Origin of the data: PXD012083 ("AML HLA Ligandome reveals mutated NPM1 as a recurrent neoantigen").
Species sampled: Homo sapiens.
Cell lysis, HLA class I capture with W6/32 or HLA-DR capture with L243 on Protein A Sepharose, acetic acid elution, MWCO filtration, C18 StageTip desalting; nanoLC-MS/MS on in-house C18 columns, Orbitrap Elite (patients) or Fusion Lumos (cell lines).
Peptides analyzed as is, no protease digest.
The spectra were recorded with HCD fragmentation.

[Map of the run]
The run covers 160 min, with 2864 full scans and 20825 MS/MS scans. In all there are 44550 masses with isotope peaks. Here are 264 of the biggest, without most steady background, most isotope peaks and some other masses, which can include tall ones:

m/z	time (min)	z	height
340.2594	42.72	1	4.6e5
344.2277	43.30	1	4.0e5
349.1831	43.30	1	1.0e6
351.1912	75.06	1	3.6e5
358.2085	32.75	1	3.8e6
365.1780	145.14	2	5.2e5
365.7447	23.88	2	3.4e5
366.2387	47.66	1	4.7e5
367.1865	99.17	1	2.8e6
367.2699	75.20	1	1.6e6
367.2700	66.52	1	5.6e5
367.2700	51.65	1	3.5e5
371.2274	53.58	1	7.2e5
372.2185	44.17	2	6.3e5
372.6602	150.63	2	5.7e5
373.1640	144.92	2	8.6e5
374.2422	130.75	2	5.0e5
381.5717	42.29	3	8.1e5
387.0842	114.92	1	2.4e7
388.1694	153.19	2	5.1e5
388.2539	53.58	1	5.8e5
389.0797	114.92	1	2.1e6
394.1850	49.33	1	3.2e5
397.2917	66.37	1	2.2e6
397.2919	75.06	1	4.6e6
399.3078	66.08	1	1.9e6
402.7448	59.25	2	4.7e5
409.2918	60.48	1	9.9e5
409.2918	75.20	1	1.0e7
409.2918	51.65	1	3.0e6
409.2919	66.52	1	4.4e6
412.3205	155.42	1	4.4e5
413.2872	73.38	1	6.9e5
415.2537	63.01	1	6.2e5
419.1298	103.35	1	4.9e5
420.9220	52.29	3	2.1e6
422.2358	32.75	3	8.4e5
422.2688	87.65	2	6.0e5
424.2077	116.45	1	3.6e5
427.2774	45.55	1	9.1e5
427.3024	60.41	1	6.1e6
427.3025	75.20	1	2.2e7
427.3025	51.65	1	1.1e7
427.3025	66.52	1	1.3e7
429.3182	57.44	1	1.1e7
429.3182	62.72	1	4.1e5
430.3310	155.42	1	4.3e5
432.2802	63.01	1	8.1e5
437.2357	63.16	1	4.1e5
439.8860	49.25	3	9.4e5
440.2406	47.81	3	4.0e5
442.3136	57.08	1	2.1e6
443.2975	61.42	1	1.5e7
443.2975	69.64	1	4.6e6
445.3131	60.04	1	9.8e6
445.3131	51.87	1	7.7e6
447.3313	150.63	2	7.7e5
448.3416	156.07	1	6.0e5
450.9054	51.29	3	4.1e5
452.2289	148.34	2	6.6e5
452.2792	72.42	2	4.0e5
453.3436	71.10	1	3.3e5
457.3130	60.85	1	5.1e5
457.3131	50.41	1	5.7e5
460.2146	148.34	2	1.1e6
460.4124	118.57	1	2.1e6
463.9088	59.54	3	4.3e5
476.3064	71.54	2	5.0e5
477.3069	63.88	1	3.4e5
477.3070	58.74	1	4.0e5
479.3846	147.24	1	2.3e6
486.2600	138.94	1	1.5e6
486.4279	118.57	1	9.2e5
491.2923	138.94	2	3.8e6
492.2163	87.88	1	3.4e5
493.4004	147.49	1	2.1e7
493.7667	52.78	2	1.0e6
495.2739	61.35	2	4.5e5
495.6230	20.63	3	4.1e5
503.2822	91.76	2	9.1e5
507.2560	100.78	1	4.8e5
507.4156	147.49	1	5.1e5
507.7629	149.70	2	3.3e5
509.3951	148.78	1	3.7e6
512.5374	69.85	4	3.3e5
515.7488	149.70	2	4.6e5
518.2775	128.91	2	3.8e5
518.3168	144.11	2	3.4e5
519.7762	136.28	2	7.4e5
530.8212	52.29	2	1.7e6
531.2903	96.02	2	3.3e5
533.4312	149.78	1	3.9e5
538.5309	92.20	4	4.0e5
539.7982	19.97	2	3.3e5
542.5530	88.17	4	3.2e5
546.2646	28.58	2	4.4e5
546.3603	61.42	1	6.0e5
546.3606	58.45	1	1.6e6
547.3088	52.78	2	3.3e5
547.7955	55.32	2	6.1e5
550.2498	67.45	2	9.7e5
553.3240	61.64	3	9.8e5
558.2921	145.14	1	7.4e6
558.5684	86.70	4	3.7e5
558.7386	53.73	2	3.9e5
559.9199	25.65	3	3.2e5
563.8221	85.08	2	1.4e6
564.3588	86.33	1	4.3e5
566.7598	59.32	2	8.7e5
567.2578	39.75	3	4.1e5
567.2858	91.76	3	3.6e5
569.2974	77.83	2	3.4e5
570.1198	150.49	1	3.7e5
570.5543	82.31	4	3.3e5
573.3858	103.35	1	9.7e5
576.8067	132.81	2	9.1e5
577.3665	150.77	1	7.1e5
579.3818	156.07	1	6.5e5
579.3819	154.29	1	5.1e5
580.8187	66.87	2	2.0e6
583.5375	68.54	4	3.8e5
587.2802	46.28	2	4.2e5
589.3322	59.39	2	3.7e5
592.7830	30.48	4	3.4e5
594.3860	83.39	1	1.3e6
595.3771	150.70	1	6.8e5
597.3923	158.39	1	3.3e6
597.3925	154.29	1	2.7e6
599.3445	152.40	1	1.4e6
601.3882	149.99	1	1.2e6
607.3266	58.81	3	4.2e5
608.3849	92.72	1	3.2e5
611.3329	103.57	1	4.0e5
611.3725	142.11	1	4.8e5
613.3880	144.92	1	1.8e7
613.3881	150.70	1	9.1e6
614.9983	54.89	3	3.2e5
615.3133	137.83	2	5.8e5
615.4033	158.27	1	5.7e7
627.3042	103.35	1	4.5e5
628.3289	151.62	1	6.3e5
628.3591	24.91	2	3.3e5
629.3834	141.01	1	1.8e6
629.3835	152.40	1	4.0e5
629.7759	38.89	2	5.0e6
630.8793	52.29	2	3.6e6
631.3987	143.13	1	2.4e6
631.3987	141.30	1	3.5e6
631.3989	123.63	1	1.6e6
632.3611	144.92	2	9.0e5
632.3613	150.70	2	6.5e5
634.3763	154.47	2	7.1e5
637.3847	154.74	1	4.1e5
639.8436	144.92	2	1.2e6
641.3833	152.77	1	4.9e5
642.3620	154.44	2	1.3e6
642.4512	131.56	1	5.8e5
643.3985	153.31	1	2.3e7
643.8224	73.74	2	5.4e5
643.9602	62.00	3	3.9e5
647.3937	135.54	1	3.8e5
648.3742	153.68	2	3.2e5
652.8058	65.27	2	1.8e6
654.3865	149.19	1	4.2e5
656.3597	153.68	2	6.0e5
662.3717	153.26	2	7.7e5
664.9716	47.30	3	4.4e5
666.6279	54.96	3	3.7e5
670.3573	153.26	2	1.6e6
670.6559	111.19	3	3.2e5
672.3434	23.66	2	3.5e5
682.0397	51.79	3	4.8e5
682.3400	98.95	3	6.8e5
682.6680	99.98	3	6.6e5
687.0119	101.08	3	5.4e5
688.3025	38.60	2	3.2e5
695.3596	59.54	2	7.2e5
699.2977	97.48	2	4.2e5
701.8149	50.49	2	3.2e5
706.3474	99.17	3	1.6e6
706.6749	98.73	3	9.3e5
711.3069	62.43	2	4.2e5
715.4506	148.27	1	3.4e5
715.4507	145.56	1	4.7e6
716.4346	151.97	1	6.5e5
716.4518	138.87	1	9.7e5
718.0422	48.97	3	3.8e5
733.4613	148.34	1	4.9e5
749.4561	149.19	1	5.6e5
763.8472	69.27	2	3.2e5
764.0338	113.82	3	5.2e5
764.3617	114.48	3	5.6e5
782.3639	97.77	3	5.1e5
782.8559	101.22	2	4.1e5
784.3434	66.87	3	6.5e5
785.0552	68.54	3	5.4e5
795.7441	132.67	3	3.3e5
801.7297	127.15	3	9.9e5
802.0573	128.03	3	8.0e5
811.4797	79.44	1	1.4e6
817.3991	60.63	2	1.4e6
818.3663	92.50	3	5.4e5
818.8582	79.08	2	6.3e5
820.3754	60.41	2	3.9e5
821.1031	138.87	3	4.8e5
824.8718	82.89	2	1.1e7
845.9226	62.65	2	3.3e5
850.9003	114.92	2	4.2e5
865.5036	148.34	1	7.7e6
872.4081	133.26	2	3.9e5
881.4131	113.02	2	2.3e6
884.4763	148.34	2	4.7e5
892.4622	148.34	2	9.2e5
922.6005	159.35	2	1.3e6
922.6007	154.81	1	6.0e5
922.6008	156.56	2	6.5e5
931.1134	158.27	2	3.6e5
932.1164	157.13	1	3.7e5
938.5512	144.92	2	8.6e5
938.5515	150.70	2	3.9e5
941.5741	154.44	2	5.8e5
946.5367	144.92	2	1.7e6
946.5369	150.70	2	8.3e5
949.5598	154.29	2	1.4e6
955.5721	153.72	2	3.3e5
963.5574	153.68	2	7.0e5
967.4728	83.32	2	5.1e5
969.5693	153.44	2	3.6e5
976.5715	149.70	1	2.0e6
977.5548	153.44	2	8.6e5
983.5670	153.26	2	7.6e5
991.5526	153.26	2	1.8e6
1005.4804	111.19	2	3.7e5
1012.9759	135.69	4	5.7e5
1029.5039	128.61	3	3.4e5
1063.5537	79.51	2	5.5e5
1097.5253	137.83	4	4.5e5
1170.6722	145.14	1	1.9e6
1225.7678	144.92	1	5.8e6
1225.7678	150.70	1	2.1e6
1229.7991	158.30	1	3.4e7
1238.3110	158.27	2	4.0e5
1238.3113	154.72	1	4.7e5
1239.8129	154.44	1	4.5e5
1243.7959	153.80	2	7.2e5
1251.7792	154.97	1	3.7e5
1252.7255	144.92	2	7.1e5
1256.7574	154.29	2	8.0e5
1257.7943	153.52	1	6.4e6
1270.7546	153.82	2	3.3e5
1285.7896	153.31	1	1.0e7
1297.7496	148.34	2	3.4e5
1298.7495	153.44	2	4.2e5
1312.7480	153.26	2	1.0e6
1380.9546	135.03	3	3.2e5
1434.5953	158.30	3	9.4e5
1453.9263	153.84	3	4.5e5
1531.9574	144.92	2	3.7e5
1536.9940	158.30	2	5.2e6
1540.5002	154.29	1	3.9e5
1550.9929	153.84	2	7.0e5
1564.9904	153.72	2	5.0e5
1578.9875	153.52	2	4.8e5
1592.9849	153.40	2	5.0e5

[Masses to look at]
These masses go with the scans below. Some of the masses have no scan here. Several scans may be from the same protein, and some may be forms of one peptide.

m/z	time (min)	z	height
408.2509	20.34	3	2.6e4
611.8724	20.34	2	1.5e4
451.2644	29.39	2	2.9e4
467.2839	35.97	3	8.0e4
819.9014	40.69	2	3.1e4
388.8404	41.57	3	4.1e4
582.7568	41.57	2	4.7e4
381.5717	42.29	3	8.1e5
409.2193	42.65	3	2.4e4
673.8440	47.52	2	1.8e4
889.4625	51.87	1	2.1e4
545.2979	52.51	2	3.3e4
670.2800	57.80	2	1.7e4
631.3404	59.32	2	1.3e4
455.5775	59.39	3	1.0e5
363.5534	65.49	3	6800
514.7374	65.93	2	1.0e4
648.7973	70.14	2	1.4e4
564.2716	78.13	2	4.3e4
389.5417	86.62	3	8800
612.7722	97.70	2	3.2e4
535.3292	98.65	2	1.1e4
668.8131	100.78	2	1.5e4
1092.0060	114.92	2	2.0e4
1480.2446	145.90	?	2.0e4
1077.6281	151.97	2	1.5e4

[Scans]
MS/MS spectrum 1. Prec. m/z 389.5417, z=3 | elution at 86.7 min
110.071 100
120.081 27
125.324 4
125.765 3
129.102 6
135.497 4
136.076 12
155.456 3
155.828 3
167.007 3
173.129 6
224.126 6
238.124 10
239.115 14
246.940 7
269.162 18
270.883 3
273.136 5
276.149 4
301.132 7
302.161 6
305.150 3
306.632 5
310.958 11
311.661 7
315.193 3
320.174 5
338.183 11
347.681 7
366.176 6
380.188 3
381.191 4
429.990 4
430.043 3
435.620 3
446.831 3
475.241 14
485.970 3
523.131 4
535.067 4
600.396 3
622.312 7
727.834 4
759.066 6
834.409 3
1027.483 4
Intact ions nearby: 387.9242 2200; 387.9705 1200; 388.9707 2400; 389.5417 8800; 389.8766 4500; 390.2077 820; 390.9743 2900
Peak assignments: 110.071 = immonium H; 120.081 = immonium F; 136.076 = immonium Y; 238.124 = b4²⁺; 239.115 = b2; 269.162 = y2; 273.136 = internal YH-CO; 301.132 = internal YH; 311.661 = b5²⁺; 320.174 = b3-H2O; 338.183 = b3; 475.241 = b4; 622.312 = b5
Interpretation: HTVHFIYHL (99%)
Protein: N-acetyltransferase 8B (NAT8B, Q9UHF3) (or a close relative)

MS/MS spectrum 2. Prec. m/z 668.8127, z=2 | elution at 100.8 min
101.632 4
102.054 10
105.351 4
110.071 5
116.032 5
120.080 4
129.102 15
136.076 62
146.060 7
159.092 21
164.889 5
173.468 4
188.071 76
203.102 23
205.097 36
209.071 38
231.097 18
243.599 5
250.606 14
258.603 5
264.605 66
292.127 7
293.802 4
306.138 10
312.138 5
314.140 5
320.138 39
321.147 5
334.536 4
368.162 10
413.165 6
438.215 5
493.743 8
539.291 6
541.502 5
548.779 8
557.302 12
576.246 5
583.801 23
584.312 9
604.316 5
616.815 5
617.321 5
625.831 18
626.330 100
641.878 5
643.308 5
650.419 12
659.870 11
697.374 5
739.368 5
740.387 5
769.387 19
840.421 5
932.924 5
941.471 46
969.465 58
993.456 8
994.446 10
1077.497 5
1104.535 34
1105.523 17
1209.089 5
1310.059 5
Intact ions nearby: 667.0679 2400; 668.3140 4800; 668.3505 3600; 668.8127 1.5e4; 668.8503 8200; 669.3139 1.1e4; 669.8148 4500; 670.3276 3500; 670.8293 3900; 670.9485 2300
Peak assignments: 102.054 = immonium E; 136.076 = immonium Y; 159.092 = immonium W; 203.102 = a2; 205.097 = y1; 231.097 = b2; 368.162 = y2; 413.165 = internal PDAE; 539.291 = b5-H2O; 557.302 = b5; 769.387 = b7; 840.421 = b8; 941.471 = a9; 969.465 = b9; 993.456 = y8
Interpretation: TELGRPDAEYW (99%)
Protein: HLA class II histocompatibility antigen, DRB1 beta chain (HLA-DRB1, P01911) (or a close relative)

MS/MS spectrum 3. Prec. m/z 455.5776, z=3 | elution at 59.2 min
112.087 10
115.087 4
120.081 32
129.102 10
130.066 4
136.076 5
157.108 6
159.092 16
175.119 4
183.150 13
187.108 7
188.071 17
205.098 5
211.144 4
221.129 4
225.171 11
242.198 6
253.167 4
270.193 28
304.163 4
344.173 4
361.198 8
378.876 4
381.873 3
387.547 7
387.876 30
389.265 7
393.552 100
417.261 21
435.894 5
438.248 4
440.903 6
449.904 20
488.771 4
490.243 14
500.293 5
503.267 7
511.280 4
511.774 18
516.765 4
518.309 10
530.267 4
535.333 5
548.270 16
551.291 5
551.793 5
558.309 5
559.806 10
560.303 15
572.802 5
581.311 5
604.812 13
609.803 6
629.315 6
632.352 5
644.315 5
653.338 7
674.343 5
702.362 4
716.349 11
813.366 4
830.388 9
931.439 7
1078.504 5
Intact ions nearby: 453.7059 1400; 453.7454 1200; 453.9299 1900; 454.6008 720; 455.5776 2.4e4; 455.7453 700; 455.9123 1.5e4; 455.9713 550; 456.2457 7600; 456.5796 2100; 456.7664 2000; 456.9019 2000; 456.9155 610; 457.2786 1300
Peak assignments: 112.087 = immonium R-NH3; 120.081 = immonium F; 159.092 = immonium W; 205.098 = y1; 242.198 = a2; 253.167 = b2-NH3; 270.193 = b2; 344.173 = y2-NH3; 361.198 = y2; 389.265 = a3; 417.261 = b3; 438.248 = b7²⁺; 449.904 = parent-NH3³⁺; 490.243 = y3; 500.293 = b4-H2O; 518.309 = b4; 548.270 = y8²⁺; 604.812 = y9²⁺; 629.315 = y4-NH3; 632.352 = b5; 702.362 = b6-NH3; 716.349 = y5-NH3; 830.388 = y6-NH3; 931.439 = y7-NH3; 1078.504 = y8-NH3
Interpretation: RIFTNSRERW (99%)
Protein: T-cell acute lymphocytic leukemia protein 1 (TAL1, P17542)

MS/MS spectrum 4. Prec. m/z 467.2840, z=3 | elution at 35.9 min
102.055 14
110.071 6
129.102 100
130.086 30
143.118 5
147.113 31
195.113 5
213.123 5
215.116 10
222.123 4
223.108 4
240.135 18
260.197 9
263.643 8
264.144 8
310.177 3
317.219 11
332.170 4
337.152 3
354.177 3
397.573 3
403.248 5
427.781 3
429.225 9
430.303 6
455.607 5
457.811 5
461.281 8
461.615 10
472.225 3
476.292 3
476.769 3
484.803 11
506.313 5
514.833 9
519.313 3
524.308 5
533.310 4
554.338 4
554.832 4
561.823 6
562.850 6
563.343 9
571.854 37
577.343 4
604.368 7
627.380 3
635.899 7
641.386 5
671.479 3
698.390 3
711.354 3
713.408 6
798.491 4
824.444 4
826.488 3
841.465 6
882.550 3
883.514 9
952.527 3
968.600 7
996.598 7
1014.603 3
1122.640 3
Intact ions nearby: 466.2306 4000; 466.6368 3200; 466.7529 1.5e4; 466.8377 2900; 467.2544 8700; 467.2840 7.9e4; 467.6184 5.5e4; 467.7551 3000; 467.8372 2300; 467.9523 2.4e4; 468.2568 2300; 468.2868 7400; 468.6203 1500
Peak assignments: 102.055 = a1; 129.102 = y1-H2O; 130.086 = y1-NH3; 147.113 = y1; 240.135 = b2-H2O; 260.197 = y2; 317.219 = y3; 354.177 = b3-H2O; 430.303 = y4; 457.811 = y8²⁺; 461.281 = parent-H2O³⁺; 461.615 = parent-H2O³⁺+i; 472.225 = internal NNSR; 476.769 = b8-H2O²⁺; 514.833 = y9²⁺; 533.310 = b9-H2O²⁺; 561.823 = b10-H2O²⁺; 562.850 = y10-H2O²⁺; 563.343 = y10-NH3²⁺; 571.854 = y10²⁺; 635.899 = y11²⁺; 671.479 = y6; 711.354 = b6-H2O; 824.444 = b7-H2O; 952.527 = b8-H2O; 1122.640 = b10-H2O
Interpretation: EKNNSRIKLGLK (50%); else EKNNSRIKLGIK (50%)
Protein: Histone H1.2 (H1-2, P16403) (or a close relative)

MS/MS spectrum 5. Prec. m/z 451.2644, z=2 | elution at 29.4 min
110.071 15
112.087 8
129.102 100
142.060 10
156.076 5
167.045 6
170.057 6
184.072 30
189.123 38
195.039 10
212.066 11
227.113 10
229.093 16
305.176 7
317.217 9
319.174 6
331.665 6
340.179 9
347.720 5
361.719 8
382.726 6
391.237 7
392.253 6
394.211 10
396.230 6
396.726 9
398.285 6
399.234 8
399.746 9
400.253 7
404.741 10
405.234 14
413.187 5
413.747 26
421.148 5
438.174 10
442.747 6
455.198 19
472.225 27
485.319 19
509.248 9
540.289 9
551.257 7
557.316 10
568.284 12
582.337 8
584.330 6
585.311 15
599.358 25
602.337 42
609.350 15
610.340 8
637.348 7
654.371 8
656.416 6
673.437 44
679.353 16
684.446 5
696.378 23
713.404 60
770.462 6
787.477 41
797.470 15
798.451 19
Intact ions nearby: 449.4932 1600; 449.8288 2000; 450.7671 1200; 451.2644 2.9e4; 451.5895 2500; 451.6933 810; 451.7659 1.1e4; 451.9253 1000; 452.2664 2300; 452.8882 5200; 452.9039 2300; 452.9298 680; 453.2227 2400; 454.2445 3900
Peak assignments: 112.087 = immonium R-NH3; 189.123 = y2; 212.066 = b2-NH3; 229.093 = b2; 317.217 = y3; 398.285 = internal RIK; 404.741 = b7-H2O²⁺; 405.234 = b7-NH3²⁺; 413.747 = b7²⁺; 442.747 = parent-NH3²⁺; 455.198 = b4-NH3; 472.225 = b4; 485.319 = internal SRIK; 557.316 = a5; 568.284 = b5-NH3; 585.311 = b5; 673.437 = y6; 696.378 = b6-NH3; 713.404 = b6; 787.477 = y7
Interpretation: NNSRIKLG (95%)
Protein: Histone H1.2 (H1-2, P16403) (or a close relative)

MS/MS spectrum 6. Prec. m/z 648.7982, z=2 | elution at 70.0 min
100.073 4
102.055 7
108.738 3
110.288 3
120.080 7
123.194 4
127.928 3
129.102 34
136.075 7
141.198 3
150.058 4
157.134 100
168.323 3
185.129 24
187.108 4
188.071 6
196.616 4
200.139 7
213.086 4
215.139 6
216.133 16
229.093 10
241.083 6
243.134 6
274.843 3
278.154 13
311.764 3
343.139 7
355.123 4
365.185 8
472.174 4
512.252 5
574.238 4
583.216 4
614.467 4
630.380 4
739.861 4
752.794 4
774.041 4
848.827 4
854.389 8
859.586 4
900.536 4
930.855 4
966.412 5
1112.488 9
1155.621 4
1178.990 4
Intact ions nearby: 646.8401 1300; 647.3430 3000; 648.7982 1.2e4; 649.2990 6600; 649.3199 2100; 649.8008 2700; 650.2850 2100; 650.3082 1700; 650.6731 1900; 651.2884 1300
Peak assignments: 102.055 = immonium E; 120.080 = immonium F; 150.058 = y1; 157.134 = a2; 185.129 = b2; 215.139 = internal IE-CO; 216.133 = internal SK; 229.093 = internal NN; 243.134 = internal IE; 278.154 = y2; 343.139 = internal NNN; 365.185 = y3; 512.252 = y4; 854.389 = y7; 966.412 = y8-NH3; 1112.488 = y9
Interpretation: AIEENNNFSKM (90%); else ALEENNNFSKM (5%)
Protein: Stathmin (STMN1, P16949) (or a close relative)

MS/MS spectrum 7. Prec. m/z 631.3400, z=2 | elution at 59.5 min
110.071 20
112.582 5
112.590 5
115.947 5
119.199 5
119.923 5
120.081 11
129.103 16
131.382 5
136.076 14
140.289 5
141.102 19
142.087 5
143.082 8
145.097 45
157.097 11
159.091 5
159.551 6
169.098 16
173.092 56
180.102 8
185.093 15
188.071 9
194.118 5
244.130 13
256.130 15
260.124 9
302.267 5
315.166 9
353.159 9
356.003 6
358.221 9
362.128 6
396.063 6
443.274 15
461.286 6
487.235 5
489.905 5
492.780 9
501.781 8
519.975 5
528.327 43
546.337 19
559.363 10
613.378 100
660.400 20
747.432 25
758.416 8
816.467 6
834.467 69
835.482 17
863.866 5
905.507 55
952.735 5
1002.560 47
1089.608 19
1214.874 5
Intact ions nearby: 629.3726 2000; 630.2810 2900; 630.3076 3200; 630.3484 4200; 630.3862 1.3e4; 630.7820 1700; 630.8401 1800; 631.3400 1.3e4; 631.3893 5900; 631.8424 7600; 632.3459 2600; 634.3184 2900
Peak assignments: 141.102 = internal PA-CO; 145.097 = a2; 157.097 = internal SP-CO; 169.098 = internal PA; 173.092 = b2; 185.093 = internal SP; 256.130 = internal ASP; 260.124 = b3; 492.780 = y10-H2O²⁺; 501.781 = y10²⁺; 559.363 = y5; 660.400 = y6; 747.432 = y7; 816.467 = y8-H2O; 834.467 = y8; 905.507 = y9; 1002.560 = y10; 1089.608 = y11
Interpretation: TASPASSTTARVI (99%)
Protein: PDZ and LIM domain protein 1 (PDLIM1, O00151)

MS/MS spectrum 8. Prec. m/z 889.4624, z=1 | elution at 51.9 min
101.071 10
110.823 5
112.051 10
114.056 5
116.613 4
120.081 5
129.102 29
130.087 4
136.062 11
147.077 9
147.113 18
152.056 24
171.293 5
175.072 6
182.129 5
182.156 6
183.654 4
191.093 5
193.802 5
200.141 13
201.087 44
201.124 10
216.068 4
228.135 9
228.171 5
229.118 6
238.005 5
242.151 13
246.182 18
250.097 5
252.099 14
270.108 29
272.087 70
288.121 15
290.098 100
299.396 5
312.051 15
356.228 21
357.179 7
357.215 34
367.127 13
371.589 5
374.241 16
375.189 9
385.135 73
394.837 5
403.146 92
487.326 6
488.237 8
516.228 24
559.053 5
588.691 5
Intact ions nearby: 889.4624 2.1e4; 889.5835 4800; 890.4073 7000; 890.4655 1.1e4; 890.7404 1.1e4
Peak assignments: 101.071 = immonium Q; 114.056 = b1; 129.102 = y1-H2O; 147.113 = y1; 201.087 = b2; 228.171 = y2-H2O; 246.182 = y2; 272.087 = internal SSD-H2O; 288.121 = b3; 290.098 = internal SSD; 356.228 = y3-H2O; 357.179 = internal DIQ; 374.241 = y3; 385.135 = b4-H2O; 403.146 = b4; 487.326 = y4; 488.237 = a5; 516.228 = b5
Interpretation: (ac)-ASSDIQVK (99%)
Protein: Stathmin (STMN1, P16949)

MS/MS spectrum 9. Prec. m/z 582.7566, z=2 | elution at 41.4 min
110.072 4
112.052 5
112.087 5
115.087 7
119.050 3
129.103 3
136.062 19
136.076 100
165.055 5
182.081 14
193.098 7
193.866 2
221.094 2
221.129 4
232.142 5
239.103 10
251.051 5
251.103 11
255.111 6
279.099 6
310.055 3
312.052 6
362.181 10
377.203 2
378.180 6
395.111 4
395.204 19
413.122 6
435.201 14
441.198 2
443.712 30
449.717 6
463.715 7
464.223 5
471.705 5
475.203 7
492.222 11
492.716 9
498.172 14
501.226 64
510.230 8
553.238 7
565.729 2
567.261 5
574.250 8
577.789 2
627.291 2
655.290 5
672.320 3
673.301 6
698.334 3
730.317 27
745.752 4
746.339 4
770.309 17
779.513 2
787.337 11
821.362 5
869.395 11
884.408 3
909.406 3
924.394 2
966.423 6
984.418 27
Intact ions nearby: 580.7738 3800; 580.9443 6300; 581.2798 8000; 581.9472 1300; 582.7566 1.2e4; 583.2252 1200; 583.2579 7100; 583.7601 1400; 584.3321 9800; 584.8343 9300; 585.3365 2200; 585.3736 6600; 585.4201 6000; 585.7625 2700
Peak assignments: 112.087 = immonium R-NH3; 136.076 = immonium Y; 182.081 = y1; 221.094 = y2-H2O; 239.103 = y2; 251.103 = a2; 279.099 = b2; 378.180 = y3-NH3; 395.204 = y3; 435.201 = b3; 443.712 = y7²⁺; 463.715 = b7²⁺; 464.223 = a4; 492.222 = b4; 492.716 = y8-NH3²⁺; 501.226 = y8²⁺; 510.230 = y4; 574.250 = parent-NH3²⁺; 627.291 = a5; 655.290 = b5; 673.301 = y5; 730.317 = y6; 770.309 = b6; 869.395 = y7-NH3; 984.418 = y8-NH3
Interpretation: YDRGYDRGY (99%)
Protein: Transformer-2 protein homolog beta (TRA2B, P62995) (or a close relative)

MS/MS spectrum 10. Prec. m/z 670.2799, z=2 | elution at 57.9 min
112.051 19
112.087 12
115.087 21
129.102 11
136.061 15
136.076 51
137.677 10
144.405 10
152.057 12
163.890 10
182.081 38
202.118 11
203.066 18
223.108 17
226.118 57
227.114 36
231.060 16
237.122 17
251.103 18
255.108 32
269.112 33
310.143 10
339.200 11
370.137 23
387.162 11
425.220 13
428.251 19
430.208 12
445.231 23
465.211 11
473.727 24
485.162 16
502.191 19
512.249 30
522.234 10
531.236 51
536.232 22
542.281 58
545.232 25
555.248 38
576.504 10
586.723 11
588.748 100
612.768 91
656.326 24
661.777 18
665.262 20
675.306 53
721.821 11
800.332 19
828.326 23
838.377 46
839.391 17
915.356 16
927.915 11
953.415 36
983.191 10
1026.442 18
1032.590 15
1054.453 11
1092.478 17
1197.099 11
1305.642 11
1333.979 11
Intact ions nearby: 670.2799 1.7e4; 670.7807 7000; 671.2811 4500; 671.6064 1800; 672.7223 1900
Peak assignments: 112.087 = immonium R-NH3; 136.076 = immonium Y; 182.081 = y1; 203.066 = a2; 231.060 = b2; 251.103 = y2-H2O; 269.112 = y2; 370.137 = b3-NH3; 387.162 = b3; 425.220 = y3; 485.162 = b4-NH3; 502.191 = b4; 512.249 = y4; 536.232 = b8²⁺; 555.248 = y8²⁺; 612.768 = y9²⁺; 661.777 = parent-NH3²⁺; 665.262 = b5; 675.306 = y5; 828.326 = b6; 838.377 = y6; 915.356 = b7; 953.415 = y7; 1092.478 = y8-NH3
Interpretation: DDRDYYSRSY (99%)
Protein: Transformer-2 protein homolog beta (TRA2B, P62995)

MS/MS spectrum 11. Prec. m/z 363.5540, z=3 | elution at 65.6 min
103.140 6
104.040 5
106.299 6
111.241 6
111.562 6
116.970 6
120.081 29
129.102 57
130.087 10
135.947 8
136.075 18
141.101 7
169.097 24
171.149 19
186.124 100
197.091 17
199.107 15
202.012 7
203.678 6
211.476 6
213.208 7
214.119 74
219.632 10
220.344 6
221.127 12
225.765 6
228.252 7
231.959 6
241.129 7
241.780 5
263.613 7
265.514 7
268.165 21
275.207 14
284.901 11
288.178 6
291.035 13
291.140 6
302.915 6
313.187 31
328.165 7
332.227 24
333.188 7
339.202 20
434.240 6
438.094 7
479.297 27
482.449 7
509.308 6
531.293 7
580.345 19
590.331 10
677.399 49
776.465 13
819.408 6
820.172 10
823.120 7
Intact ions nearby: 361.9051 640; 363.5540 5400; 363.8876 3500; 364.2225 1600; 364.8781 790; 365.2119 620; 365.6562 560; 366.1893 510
Peak assignments: 120.081 = immonium F; 129.102 = y1-H2O; 130.087 = y1-NH3; 186.124 = a2; 197.091 = b2-NH3; 199.107 = internal PT; 214.119 = b2; 275.207 = y2; 313.187 = b3; 332.227 = y3; 339.202 = y6²⁺; 434.240 = internal TFGK; 479.297 = y4; 509.308 = b5; 531.293 = internal PTFGK; 580.345 = y5; 677.399 = y6; 776.465 = y7
Interpretation: VNVVPTFGKK (99%)
Protein: Ubiquitin-like FUBI-ribosomal protein eS30 fusion protein (FAU, P62861)

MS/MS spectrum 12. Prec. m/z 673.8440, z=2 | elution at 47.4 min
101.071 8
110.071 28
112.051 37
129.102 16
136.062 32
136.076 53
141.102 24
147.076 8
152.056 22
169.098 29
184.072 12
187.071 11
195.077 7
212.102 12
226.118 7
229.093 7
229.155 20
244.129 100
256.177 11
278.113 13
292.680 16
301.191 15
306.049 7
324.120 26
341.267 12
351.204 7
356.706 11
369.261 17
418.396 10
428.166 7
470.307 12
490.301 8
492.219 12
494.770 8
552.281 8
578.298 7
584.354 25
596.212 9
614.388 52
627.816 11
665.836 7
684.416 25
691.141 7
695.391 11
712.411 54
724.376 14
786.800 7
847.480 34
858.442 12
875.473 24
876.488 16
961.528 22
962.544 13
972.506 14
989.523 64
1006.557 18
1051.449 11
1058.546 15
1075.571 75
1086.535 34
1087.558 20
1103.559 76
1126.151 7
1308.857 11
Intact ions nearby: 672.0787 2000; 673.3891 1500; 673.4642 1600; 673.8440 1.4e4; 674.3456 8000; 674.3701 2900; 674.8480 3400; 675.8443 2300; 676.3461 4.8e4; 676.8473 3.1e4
Peak assignments: 101.071 = immonium Q; 136.076 = immonium Y; 141.102 = internal PA-CO; 147.076 = y2; 169.098 = internal PA; 212.102 = internal NP; 226.118 = y3-H2O; 229.093 = internal NN; 244.129 = y3; 256.177 = b2; 278.113 = internal YN; 341.267 = a3; 356.706 = b6²⁺; 369.261 = b3; 470.307 = b4; 552.281 = b9²⁺; 584.354 = b5; 627.816 = b11-NH3²⁺; 684.416 = a6; 695.391 = b6-NH3; 712.411 = b6; 847.480 = a7; 858.442 = b7-NH3; 875.473 = b7; 989.523 = b8; 1075.571 = a9; 1086.535 = b9-NH3; 1103.559 = b9
Interpretation: RVITNQYNNPAG (99%)
Protein: PDZ and LIM domain protein 1 (PDLIM1, O00151)

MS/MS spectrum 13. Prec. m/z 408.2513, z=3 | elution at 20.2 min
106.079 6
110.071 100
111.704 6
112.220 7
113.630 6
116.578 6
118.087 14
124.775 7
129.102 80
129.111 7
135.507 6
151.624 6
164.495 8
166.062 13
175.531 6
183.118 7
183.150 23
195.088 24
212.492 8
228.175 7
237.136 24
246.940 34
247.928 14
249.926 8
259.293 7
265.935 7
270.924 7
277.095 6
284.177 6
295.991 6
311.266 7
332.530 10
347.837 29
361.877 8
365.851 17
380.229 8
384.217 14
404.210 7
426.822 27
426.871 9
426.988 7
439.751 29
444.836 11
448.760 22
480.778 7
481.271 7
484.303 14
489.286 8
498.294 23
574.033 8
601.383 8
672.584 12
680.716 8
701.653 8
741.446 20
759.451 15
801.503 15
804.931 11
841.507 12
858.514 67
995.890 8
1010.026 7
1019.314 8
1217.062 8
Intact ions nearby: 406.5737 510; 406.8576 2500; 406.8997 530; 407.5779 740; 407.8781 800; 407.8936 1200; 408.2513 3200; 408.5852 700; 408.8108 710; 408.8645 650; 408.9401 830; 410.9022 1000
Peak assignments: 110.071 = immonium H; 118.087 = y1; 183.118 = b3²⁺; 228.175 = b2; 332.530 = y10³⁺; 480.778 = b10-NH3²⁺; 489.286 = b10²⁺; 498.294 = y10²⁺; 601.383 = y6; 801.503 = y8; 841.507 = y9-NH3; 858.514 = y9
Interpretation: KVHGSLARAGKV (99%)
Protein: Ubiquitin-like FUBI-ribosomal protein eS30 fusion protein (FAU, P62861)

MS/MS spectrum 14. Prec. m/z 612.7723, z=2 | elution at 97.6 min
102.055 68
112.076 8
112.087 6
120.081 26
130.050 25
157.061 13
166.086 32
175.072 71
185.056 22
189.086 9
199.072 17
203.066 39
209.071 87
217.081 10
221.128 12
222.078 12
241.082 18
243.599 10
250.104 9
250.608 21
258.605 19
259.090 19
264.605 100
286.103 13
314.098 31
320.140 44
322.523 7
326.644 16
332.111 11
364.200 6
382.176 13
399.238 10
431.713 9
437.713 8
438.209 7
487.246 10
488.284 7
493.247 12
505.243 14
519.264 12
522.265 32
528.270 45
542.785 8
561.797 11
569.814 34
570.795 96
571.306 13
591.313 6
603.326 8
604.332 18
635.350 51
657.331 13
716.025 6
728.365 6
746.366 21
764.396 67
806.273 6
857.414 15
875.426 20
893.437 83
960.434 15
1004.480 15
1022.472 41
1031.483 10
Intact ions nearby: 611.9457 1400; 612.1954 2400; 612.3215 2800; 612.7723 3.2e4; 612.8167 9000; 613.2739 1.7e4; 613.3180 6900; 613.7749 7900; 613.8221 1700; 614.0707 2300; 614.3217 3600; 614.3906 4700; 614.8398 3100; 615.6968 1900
Peak assignments: 102.055 = immonium E; 112.087 = immonium R-NH3; 120.081 = immonium F; 166.086 = y1; 175.072 = a2; 185.056 = b2-H2O; 203.066 = b2; 314.098 = b3-H2O; 332.111 = b3; 399.238 = internal EIR; 505.243 = y4-NH3; 522.265 = y4; 635.350 = y5; 764.396 = y6; 875.426 = y7-H2O; 893.437 = y7; 1004.480 = y8-H2O; 1022.472 = y8
Interpretation: DSEEEIREAF (99%)
Protein: Calmodulin-1 (CALM1, P0DP23)

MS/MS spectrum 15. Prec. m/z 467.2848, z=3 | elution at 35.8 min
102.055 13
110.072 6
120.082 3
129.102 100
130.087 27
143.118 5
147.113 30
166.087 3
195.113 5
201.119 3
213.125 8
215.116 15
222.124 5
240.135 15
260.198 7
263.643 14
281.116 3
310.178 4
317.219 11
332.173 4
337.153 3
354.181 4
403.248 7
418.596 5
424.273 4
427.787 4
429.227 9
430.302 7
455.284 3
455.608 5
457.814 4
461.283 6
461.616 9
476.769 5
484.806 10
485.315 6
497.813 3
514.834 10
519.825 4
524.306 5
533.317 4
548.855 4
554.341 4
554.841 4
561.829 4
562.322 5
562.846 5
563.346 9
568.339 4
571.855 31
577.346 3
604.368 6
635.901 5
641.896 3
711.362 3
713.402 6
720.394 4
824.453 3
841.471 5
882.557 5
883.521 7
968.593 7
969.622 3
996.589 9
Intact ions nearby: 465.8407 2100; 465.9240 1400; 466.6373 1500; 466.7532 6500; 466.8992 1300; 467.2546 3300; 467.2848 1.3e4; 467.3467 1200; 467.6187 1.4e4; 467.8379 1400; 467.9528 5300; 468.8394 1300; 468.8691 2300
Peak assignments: 102.055 = a1; 129.102 = y1-H2O; 130.087 = y1-NH3; 147.113 = y1; 240.135 = b2-H2O; 260.198 = y2; 317.219 = y3; 354.181 = b3-H2O; 424.273 = y11³⁺; 430.302 = y4; 457.814 = y8²⁺; 461.283 = parent-H2O³⁺; 461.616 = parent-NH3³⁺; 476.769 = b8-H2O²⁺; 514.834 = y9²⁺; 533.317 = b9-H2O²⁺; 561.829 = b10-H2O²⁺; 562.322 = b10-NH3²⁺; 562.846 = y10-H2O²⁺; 563.346 = y10-NH3²⁺; 571.855 = y10²⁺; 635.901 = y11²⁺; 711.362 = b6-H2O
Interpretation: EKNNSRIKLGLK (50%); else EKNNSRIKLGIK (50%)
Protein: Histone H1.2 (H1-2, P16403) (or a close relative)

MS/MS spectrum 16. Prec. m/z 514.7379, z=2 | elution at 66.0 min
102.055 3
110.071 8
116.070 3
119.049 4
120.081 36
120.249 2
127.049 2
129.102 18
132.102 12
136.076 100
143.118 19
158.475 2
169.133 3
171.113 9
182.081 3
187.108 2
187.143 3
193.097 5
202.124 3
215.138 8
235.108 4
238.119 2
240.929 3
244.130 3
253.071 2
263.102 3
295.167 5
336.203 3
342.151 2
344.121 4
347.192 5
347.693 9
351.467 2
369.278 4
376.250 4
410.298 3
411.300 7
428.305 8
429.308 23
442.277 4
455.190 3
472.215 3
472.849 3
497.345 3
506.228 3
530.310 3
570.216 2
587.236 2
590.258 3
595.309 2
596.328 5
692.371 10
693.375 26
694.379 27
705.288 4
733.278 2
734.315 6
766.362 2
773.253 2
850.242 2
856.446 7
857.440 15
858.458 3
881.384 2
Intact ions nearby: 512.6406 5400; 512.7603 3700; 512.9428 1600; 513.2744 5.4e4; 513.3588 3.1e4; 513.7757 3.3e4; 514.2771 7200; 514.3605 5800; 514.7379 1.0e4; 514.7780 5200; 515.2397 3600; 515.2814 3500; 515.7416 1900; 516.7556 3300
Peak assignments: 120.081 = immonium F; 132.102 = y1; 136.076 = immonium Y; 235.108 = a2; 263.102 = b2; 295.167 = y2; 344.121 = internal DGNG; 506.228 = b4; 734.315 = b7; 766.362 = y7; 881.384 = y8
Interpretation: FDKDGNGYI (75%)
Protein: Calmodulin-1 (CALM1, P0DP23), if the peptide is right

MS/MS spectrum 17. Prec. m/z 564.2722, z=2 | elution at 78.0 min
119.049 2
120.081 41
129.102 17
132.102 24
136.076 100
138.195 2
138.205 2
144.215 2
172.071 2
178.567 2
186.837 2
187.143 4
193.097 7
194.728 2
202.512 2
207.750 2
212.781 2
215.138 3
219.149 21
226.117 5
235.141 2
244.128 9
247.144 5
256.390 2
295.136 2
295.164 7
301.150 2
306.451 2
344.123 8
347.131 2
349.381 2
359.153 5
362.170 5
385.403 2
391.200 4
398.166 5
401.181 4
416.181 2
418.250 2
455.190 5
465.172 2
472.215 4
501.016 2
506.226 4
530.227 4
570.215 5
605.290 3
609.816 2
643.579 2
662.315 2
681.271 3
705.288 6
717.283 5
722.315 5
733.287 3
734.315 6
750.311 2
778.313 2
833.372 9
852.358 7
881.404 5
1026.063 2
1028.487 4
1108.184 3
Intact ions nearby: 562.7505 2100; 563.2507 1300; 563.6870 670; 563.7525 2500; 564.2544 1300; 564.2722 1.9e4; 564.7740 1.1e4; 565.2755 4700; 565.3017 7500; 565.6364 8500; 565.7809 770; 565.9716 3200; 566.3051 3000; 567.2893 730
Peak assignments: 120.081 = immonium F; 132.102 = y1; 136.076 = immonium Y; 172.071 = internal GN; 219.149 = a2; 244.128 = internal DK; 247.144 = b2; 295.164 = y2; 301.150 = internal KDG; 359.153 = internal DKD; 362.170 = b3; 506.226 = y5-NH3; 605.290 = b5; 662.315 = b6; 833.372 = b8; 881.404 = y8; 1028.487 = y9
Interpretation: VFDKDGNGYI (99%)
Protein: Calmodulin-1 (CALM1, P0DP23)

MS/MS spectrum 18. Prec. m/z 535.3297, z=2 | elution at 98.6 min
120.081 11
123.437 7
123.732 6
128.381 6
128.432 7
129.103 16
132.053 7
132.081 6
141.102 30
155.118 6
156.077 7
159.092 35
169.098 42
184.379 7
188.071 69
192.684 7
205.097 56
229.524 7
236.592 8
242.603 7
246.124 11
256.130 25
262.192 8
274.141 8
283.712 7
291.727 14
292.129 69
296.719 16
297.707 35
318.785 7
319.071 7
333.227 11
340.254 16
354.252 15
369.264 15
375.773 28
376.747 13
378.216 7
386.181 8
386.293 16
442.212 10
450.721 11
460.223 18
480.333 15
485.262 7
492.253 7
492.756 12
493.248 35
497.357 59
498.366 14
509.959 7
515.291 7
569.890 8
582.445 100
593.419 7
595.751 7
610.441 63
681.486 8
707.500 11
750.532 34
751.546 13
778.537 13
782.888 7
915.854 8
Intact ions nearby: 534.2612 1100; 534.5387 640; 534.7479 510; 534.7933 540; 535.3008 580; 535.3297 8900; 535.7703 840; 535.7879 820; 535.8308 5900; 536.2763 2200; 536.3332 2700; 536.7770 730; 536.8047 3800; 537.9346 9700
Peak assignments: 159.092 = immonium W; 205.097 = y1; 256.130 = internal PAS; 292.129 = y2; 296.719 = b5-H2O²⁺; 354.252 = b6²⁺; 369.264 = b3; 442.212 = y4-H2O; 460.223 = y4; 480.333 = b4-NH3; 497.357 = b4; 582.445 = a5; 593.419 = b5-NH3; 610.441 = b5; 707.500 = b6; 778.537 = b7
Interpretation: RVLKIPASW (99%)
Protein: Tripeptidyl-peptidase 2 (TPP2, P29144)

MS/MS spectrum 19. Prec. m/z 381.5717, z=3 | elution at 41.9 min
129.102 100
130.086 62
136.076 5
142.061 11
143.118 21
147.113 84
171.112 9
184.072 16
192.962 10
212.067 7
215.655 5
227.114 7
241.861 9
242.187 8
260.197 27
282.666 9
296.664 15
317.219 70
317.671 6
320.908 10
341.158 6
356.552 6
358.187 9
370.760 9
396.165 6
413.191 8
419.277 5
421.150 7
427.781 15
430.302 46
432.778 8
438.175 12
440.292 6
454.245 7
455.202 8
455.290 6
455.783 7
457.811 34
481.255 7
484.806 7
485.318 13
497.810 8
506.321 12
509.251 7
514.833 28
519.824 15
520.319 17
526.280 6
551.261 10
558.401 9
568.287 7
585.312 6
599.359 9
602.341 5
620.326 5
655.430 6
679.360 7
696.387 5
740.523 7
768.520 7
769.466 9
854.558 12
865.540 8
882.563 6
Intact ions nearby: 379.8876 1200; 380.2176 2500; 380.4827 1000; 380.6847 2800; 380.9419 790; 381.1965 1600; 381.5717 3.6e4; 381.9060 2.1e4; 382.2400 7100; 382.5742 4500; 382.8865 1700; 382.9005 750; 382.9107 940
Peak assignments: 129.102 = y1-H2O; 130.086 = y1-NH3; 143.118 = internal LG-CO; 147.113 = y1; 171.112 = internal LG; 212.067 = b2-NH3; 215.655 = y4²⁺; 242.187 = y2-H2O; 260.197 = y2; 317.219 = y3; 358.187 = internal NSR; 430.302 = y4; 455.202 = b4-NH3; 457.811 = y8²⁺; 485.318 = internal SRIK; 506.321 = y9-NH3²⁺; 514.833 = y9²⁺; 558.401 = y5; 568.287 = b5-NH3; 585.312 = b5
Interpretation: NNSRIKLGLK (50%); else NNSRIKLGIK (50%)
Protein: Histone H1.2 (H1-2, P16403) (or a close relative)

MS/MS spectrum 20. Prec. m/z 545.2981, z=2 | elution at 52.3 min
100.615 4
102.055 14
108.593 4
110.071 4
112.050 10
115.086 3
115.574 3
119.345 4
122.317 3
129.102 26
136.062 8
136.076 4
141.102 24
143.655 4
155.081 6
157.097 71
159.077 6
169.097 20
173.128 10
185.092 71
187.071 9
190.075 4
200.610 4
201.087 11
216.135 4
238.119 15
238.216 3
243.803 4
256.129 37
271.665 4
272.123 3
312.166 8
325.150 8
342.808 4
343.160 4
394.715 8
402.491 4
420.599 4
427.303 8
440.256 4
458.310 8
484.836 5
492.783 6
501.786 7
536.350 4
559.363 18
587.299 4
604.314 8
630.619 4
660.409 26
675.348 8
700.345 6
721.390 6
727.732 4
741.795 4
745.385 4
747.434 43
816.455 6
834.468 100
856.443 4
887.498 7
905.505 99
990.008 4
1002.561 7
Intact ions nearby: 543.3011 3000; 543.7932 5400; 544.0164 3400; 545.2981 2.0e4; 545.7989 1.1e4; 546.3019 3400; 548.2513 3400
Compared with scan 7, the neutral mass is about 172.08 Da lighter. Recurring here: scan 7's y5, y6, y7, y8, y9, y10 and y10²⁺.
Peak assignments: 141.102 = internal PA-CO; 157.097 = a2; 159.077 = internal AS; 169.097 = internal PA; 185.092 = b2; 238.119 = b3-H2O; 256.129 = b3; 271.665 = y5-NH3²⁺; 325.150 = b4-H2O; 343.160 = b4; 458.310 = y4; 492.783 = y10-H2O²⁺; 501.786 = y10²⁺; 559.363 = y5; 660.409 = y6; 747.434 = y7; 816.455 = y8-H2O; 834.468 = y8; 887.498 = y9-H2O; 905.505 = y9; 1002.561 = y10
Interpretation: SPASSTTARVI (99%)
Protein: PDZ and LIM domain protein 1 (PDLIM1, O00151)

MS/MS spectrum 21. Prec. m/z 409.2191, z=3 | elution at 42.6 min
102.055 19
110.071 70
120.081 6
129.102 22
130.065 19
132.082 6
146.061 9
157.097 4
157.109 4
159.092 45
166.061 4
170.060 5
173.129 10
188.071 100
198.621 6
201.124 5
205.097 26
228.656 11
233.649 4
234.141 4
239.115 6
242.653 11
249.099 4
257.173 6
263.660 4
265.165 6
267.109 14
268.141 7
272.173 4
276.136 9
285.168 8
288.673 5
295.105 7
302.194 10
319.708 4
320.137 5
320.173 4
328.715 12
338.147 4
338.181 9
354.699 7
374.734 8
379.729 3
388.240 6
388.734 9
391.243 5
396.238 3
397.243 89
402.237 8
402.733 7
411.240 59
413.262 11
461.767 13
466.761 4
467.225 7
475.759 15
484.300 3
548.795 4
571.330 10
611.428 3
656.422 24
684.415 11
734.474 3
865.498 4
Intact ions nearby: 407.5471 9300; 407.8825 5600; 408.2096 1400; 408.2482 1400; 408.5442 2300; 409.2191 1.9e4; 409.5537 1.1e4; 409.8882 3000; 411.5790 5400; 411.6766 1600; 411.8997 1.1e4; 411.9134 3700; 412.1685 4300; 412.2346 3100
Peak assignments: 102.055 = immonium E; 110.071 = immonium H; 159.092 = immonium W; 198.621 = b3-NH3²⁺; 205.097 = y1; 233.649 = b4-H2O²⁺; 234.141 = b4-NH3²⁺; 242.653 = b4²⁺; 257.173 = a2; 268.141 = b2-NH3; 276.136 = y2; 285.168 = b2; 320.137 = internal HEA-H2O; 320.173 = internal SIH-H2O; 338.147 = internal HEA; 338.181 = internal SIH; 396.238 = b3-NH3; 402.237 = b7-H2O²⁺; 411.240 = b7²⁺; 413.262 = b3; 466.761 = b8-H2O²⁺; 467.225 = internal SIHE; 475.759 = b8²⁺; 484.300 = b4; 571.330 = b5; 656.422 = a6; 684.415 = b6
Interpretation: RQKASIHEAW (85%); else RQKASLHEAW (10%)
Protein: Alpha-actinin-1 (ACTN1, P12814) (or a close relative)

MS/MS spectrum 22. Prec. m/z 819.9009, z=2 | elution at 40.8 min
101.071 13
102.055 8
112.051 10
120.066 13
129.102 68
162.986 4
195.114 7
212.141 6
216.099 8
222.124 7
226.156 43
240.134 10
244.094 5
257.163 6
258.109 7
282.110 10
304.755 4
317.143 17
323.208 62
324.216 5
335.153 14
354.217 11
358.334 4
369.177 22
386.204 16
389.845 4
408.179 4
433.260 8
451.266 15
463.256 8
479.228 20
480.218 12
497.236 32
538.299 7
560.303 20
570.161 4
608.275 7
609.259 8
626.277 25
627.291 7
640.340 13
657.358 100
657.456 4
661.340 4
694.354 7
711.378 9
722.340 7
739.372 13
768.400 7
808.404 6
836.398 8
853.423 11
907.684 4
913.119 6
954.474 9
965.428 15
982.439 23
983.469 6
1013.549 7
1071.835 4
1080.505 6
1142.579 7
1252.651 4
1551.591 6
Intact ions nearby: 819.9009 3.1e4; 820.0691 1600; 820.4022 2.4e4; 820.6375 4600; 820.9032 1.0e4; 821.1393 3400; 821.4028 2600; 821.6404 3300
Peak assignments: 101.071 = immonium Q; 102.055 = y1-H2O; 120.066 = y1; 195.114 = internal PP; 216.099 = internal QS; 226.156 = internal PK; 244.094 = internal NE; 257.163 = internal KQ; 258.109 = internal QE; 317.143 = y3-H2O; 323.208 = internal PPK; 335.153 = y3; 354.217 = internal PKQ; 369.177 = b3; 386.204 = internal EKQ; 451.266 = internal PPKQ; 463.256 = y4; 479.228 = b4-H2O; 480.218 = b4-NH3; 497.236 = b4; 538.299 = internal PPKQS; 560.303 = y5; 608.275 = b5-H2O; 609.259 = b5-NH3; 626.277 = b5; 640.340 = y6-NH3; 657.358 = y6; 722.340 = b6-NH3; 739.372 = b6; 768.400 = y7-H2O; 965.428 = b8-NH3; 982.439 = b8; 1142.579 = y10
Interpretation: (pyro)-QEKQELNEPPKQST (99%)
Protein: PDZ and LIM domain protein 1 (PDLIM1, O00151)

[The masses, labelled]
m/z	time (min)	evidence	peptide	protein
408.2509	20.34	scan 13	KVHGSLARAGKV	FAU
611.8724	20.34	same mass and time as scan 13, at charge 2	KVHGSLARAGKV	FAU
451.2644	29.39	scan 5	NNSRIKLG	H1-2 (or a close relative)
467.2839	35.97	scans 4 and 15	EKNNSRIKLGLK (I or L uncertain)	H1-2 (or a close relative)
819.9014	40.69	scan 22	(pyro)-QEKQELNEPPKQST	PDLIM1
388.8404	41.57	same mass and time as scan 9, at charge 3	YDRGYDRGY	TRA2B (or a close relative)
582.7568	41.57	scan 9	YDRGYDRGY	TRA2B (or a close relative)
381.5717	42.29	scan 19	NNSRIKLGLK (I or L uncertain)	H1-2 (or a close relative)
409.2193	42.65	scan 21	RQKASIHEAW	ACTN1 (or a close relative)
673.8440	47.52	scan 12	RVITNQYNNPAG	PDLIM1
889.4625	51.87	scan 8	(ac)-ASSDIQVK	STMN1
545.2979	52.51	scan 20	SPASSTTARVI	PDLIM1
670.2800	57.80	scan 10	DDRDYYSRSY	TRA2B
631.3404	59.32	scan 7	TASPASSTTARVI	PDLIM1
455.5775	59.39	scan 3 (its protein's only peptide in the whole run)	RIFTNSRERW	TAL1 (rests on one peptide)
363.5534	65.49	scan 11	VNVVPTFGKK	FAU
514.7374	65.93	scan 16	FDKDGNGYI (uncertain)	CALM1, if the peptide is right
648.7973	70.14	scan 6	AIEENNNFSKM	STMN1 (or a close relative)
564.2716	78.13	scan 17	VFDKDGNGYI	CALM1
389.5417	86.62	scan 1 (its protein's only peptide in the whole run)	HTVHFIYHL	NAT8B (or a close relative) (rests on one peptide)
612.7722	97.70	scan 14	DSEEEIREAF	CALM1
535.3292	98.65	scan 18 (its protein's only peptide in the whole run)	RVLKIPASW	TPP2 (rests on one peptide)
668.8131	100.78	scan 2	TELGRPDAEYW	HLA-DRB1 (or a close relative)
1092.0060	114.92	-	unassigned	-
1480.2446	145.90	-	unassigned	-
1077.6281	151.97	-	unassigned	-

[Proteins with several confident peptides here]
- Scans 4, 5, 15 and 19: 3 peptides of Histone H1.2 (H1-2, P16403). These scans cover residues 74-85 of its 213 residues. Each could also come from a close relative.
- Scans 6 and 8: 2 peptides of Stathmin (STMN1, P16949). These scans cover residues 2-9 and 86-96 of its 149 residues. 1 of the peptides could also come from a close relative.
- Scans 7, 12, 20 and 22: 4 peptides of PDZ and LIM domain protein 1 (PDLIM1, O00151). These scans cover residues 128-149 and 201-214 of its 329 residues.
- Scans 9 and 10: 2 peptides of Transformer-2 protein homolog beta (TRA2B, P62995). These scans cover residues 222-240 of its 288 residues. 1 of the peptides could also come from a close relative.
- Scans 11 and 13: 2 peptides of Ubiquitin-like FUBI-ribosomal protein eS30 fusion protein (FAU, P62861). These scans cover residues 75-86 and 117-126 of its 133 residues.
- Scans 14 and 17: 2 peptides of Calmodulin-1 (CALM1, P0DP23). These scans cover residues 81-90 and 92-101 of its 149 residues. Scan 16 may belong here too.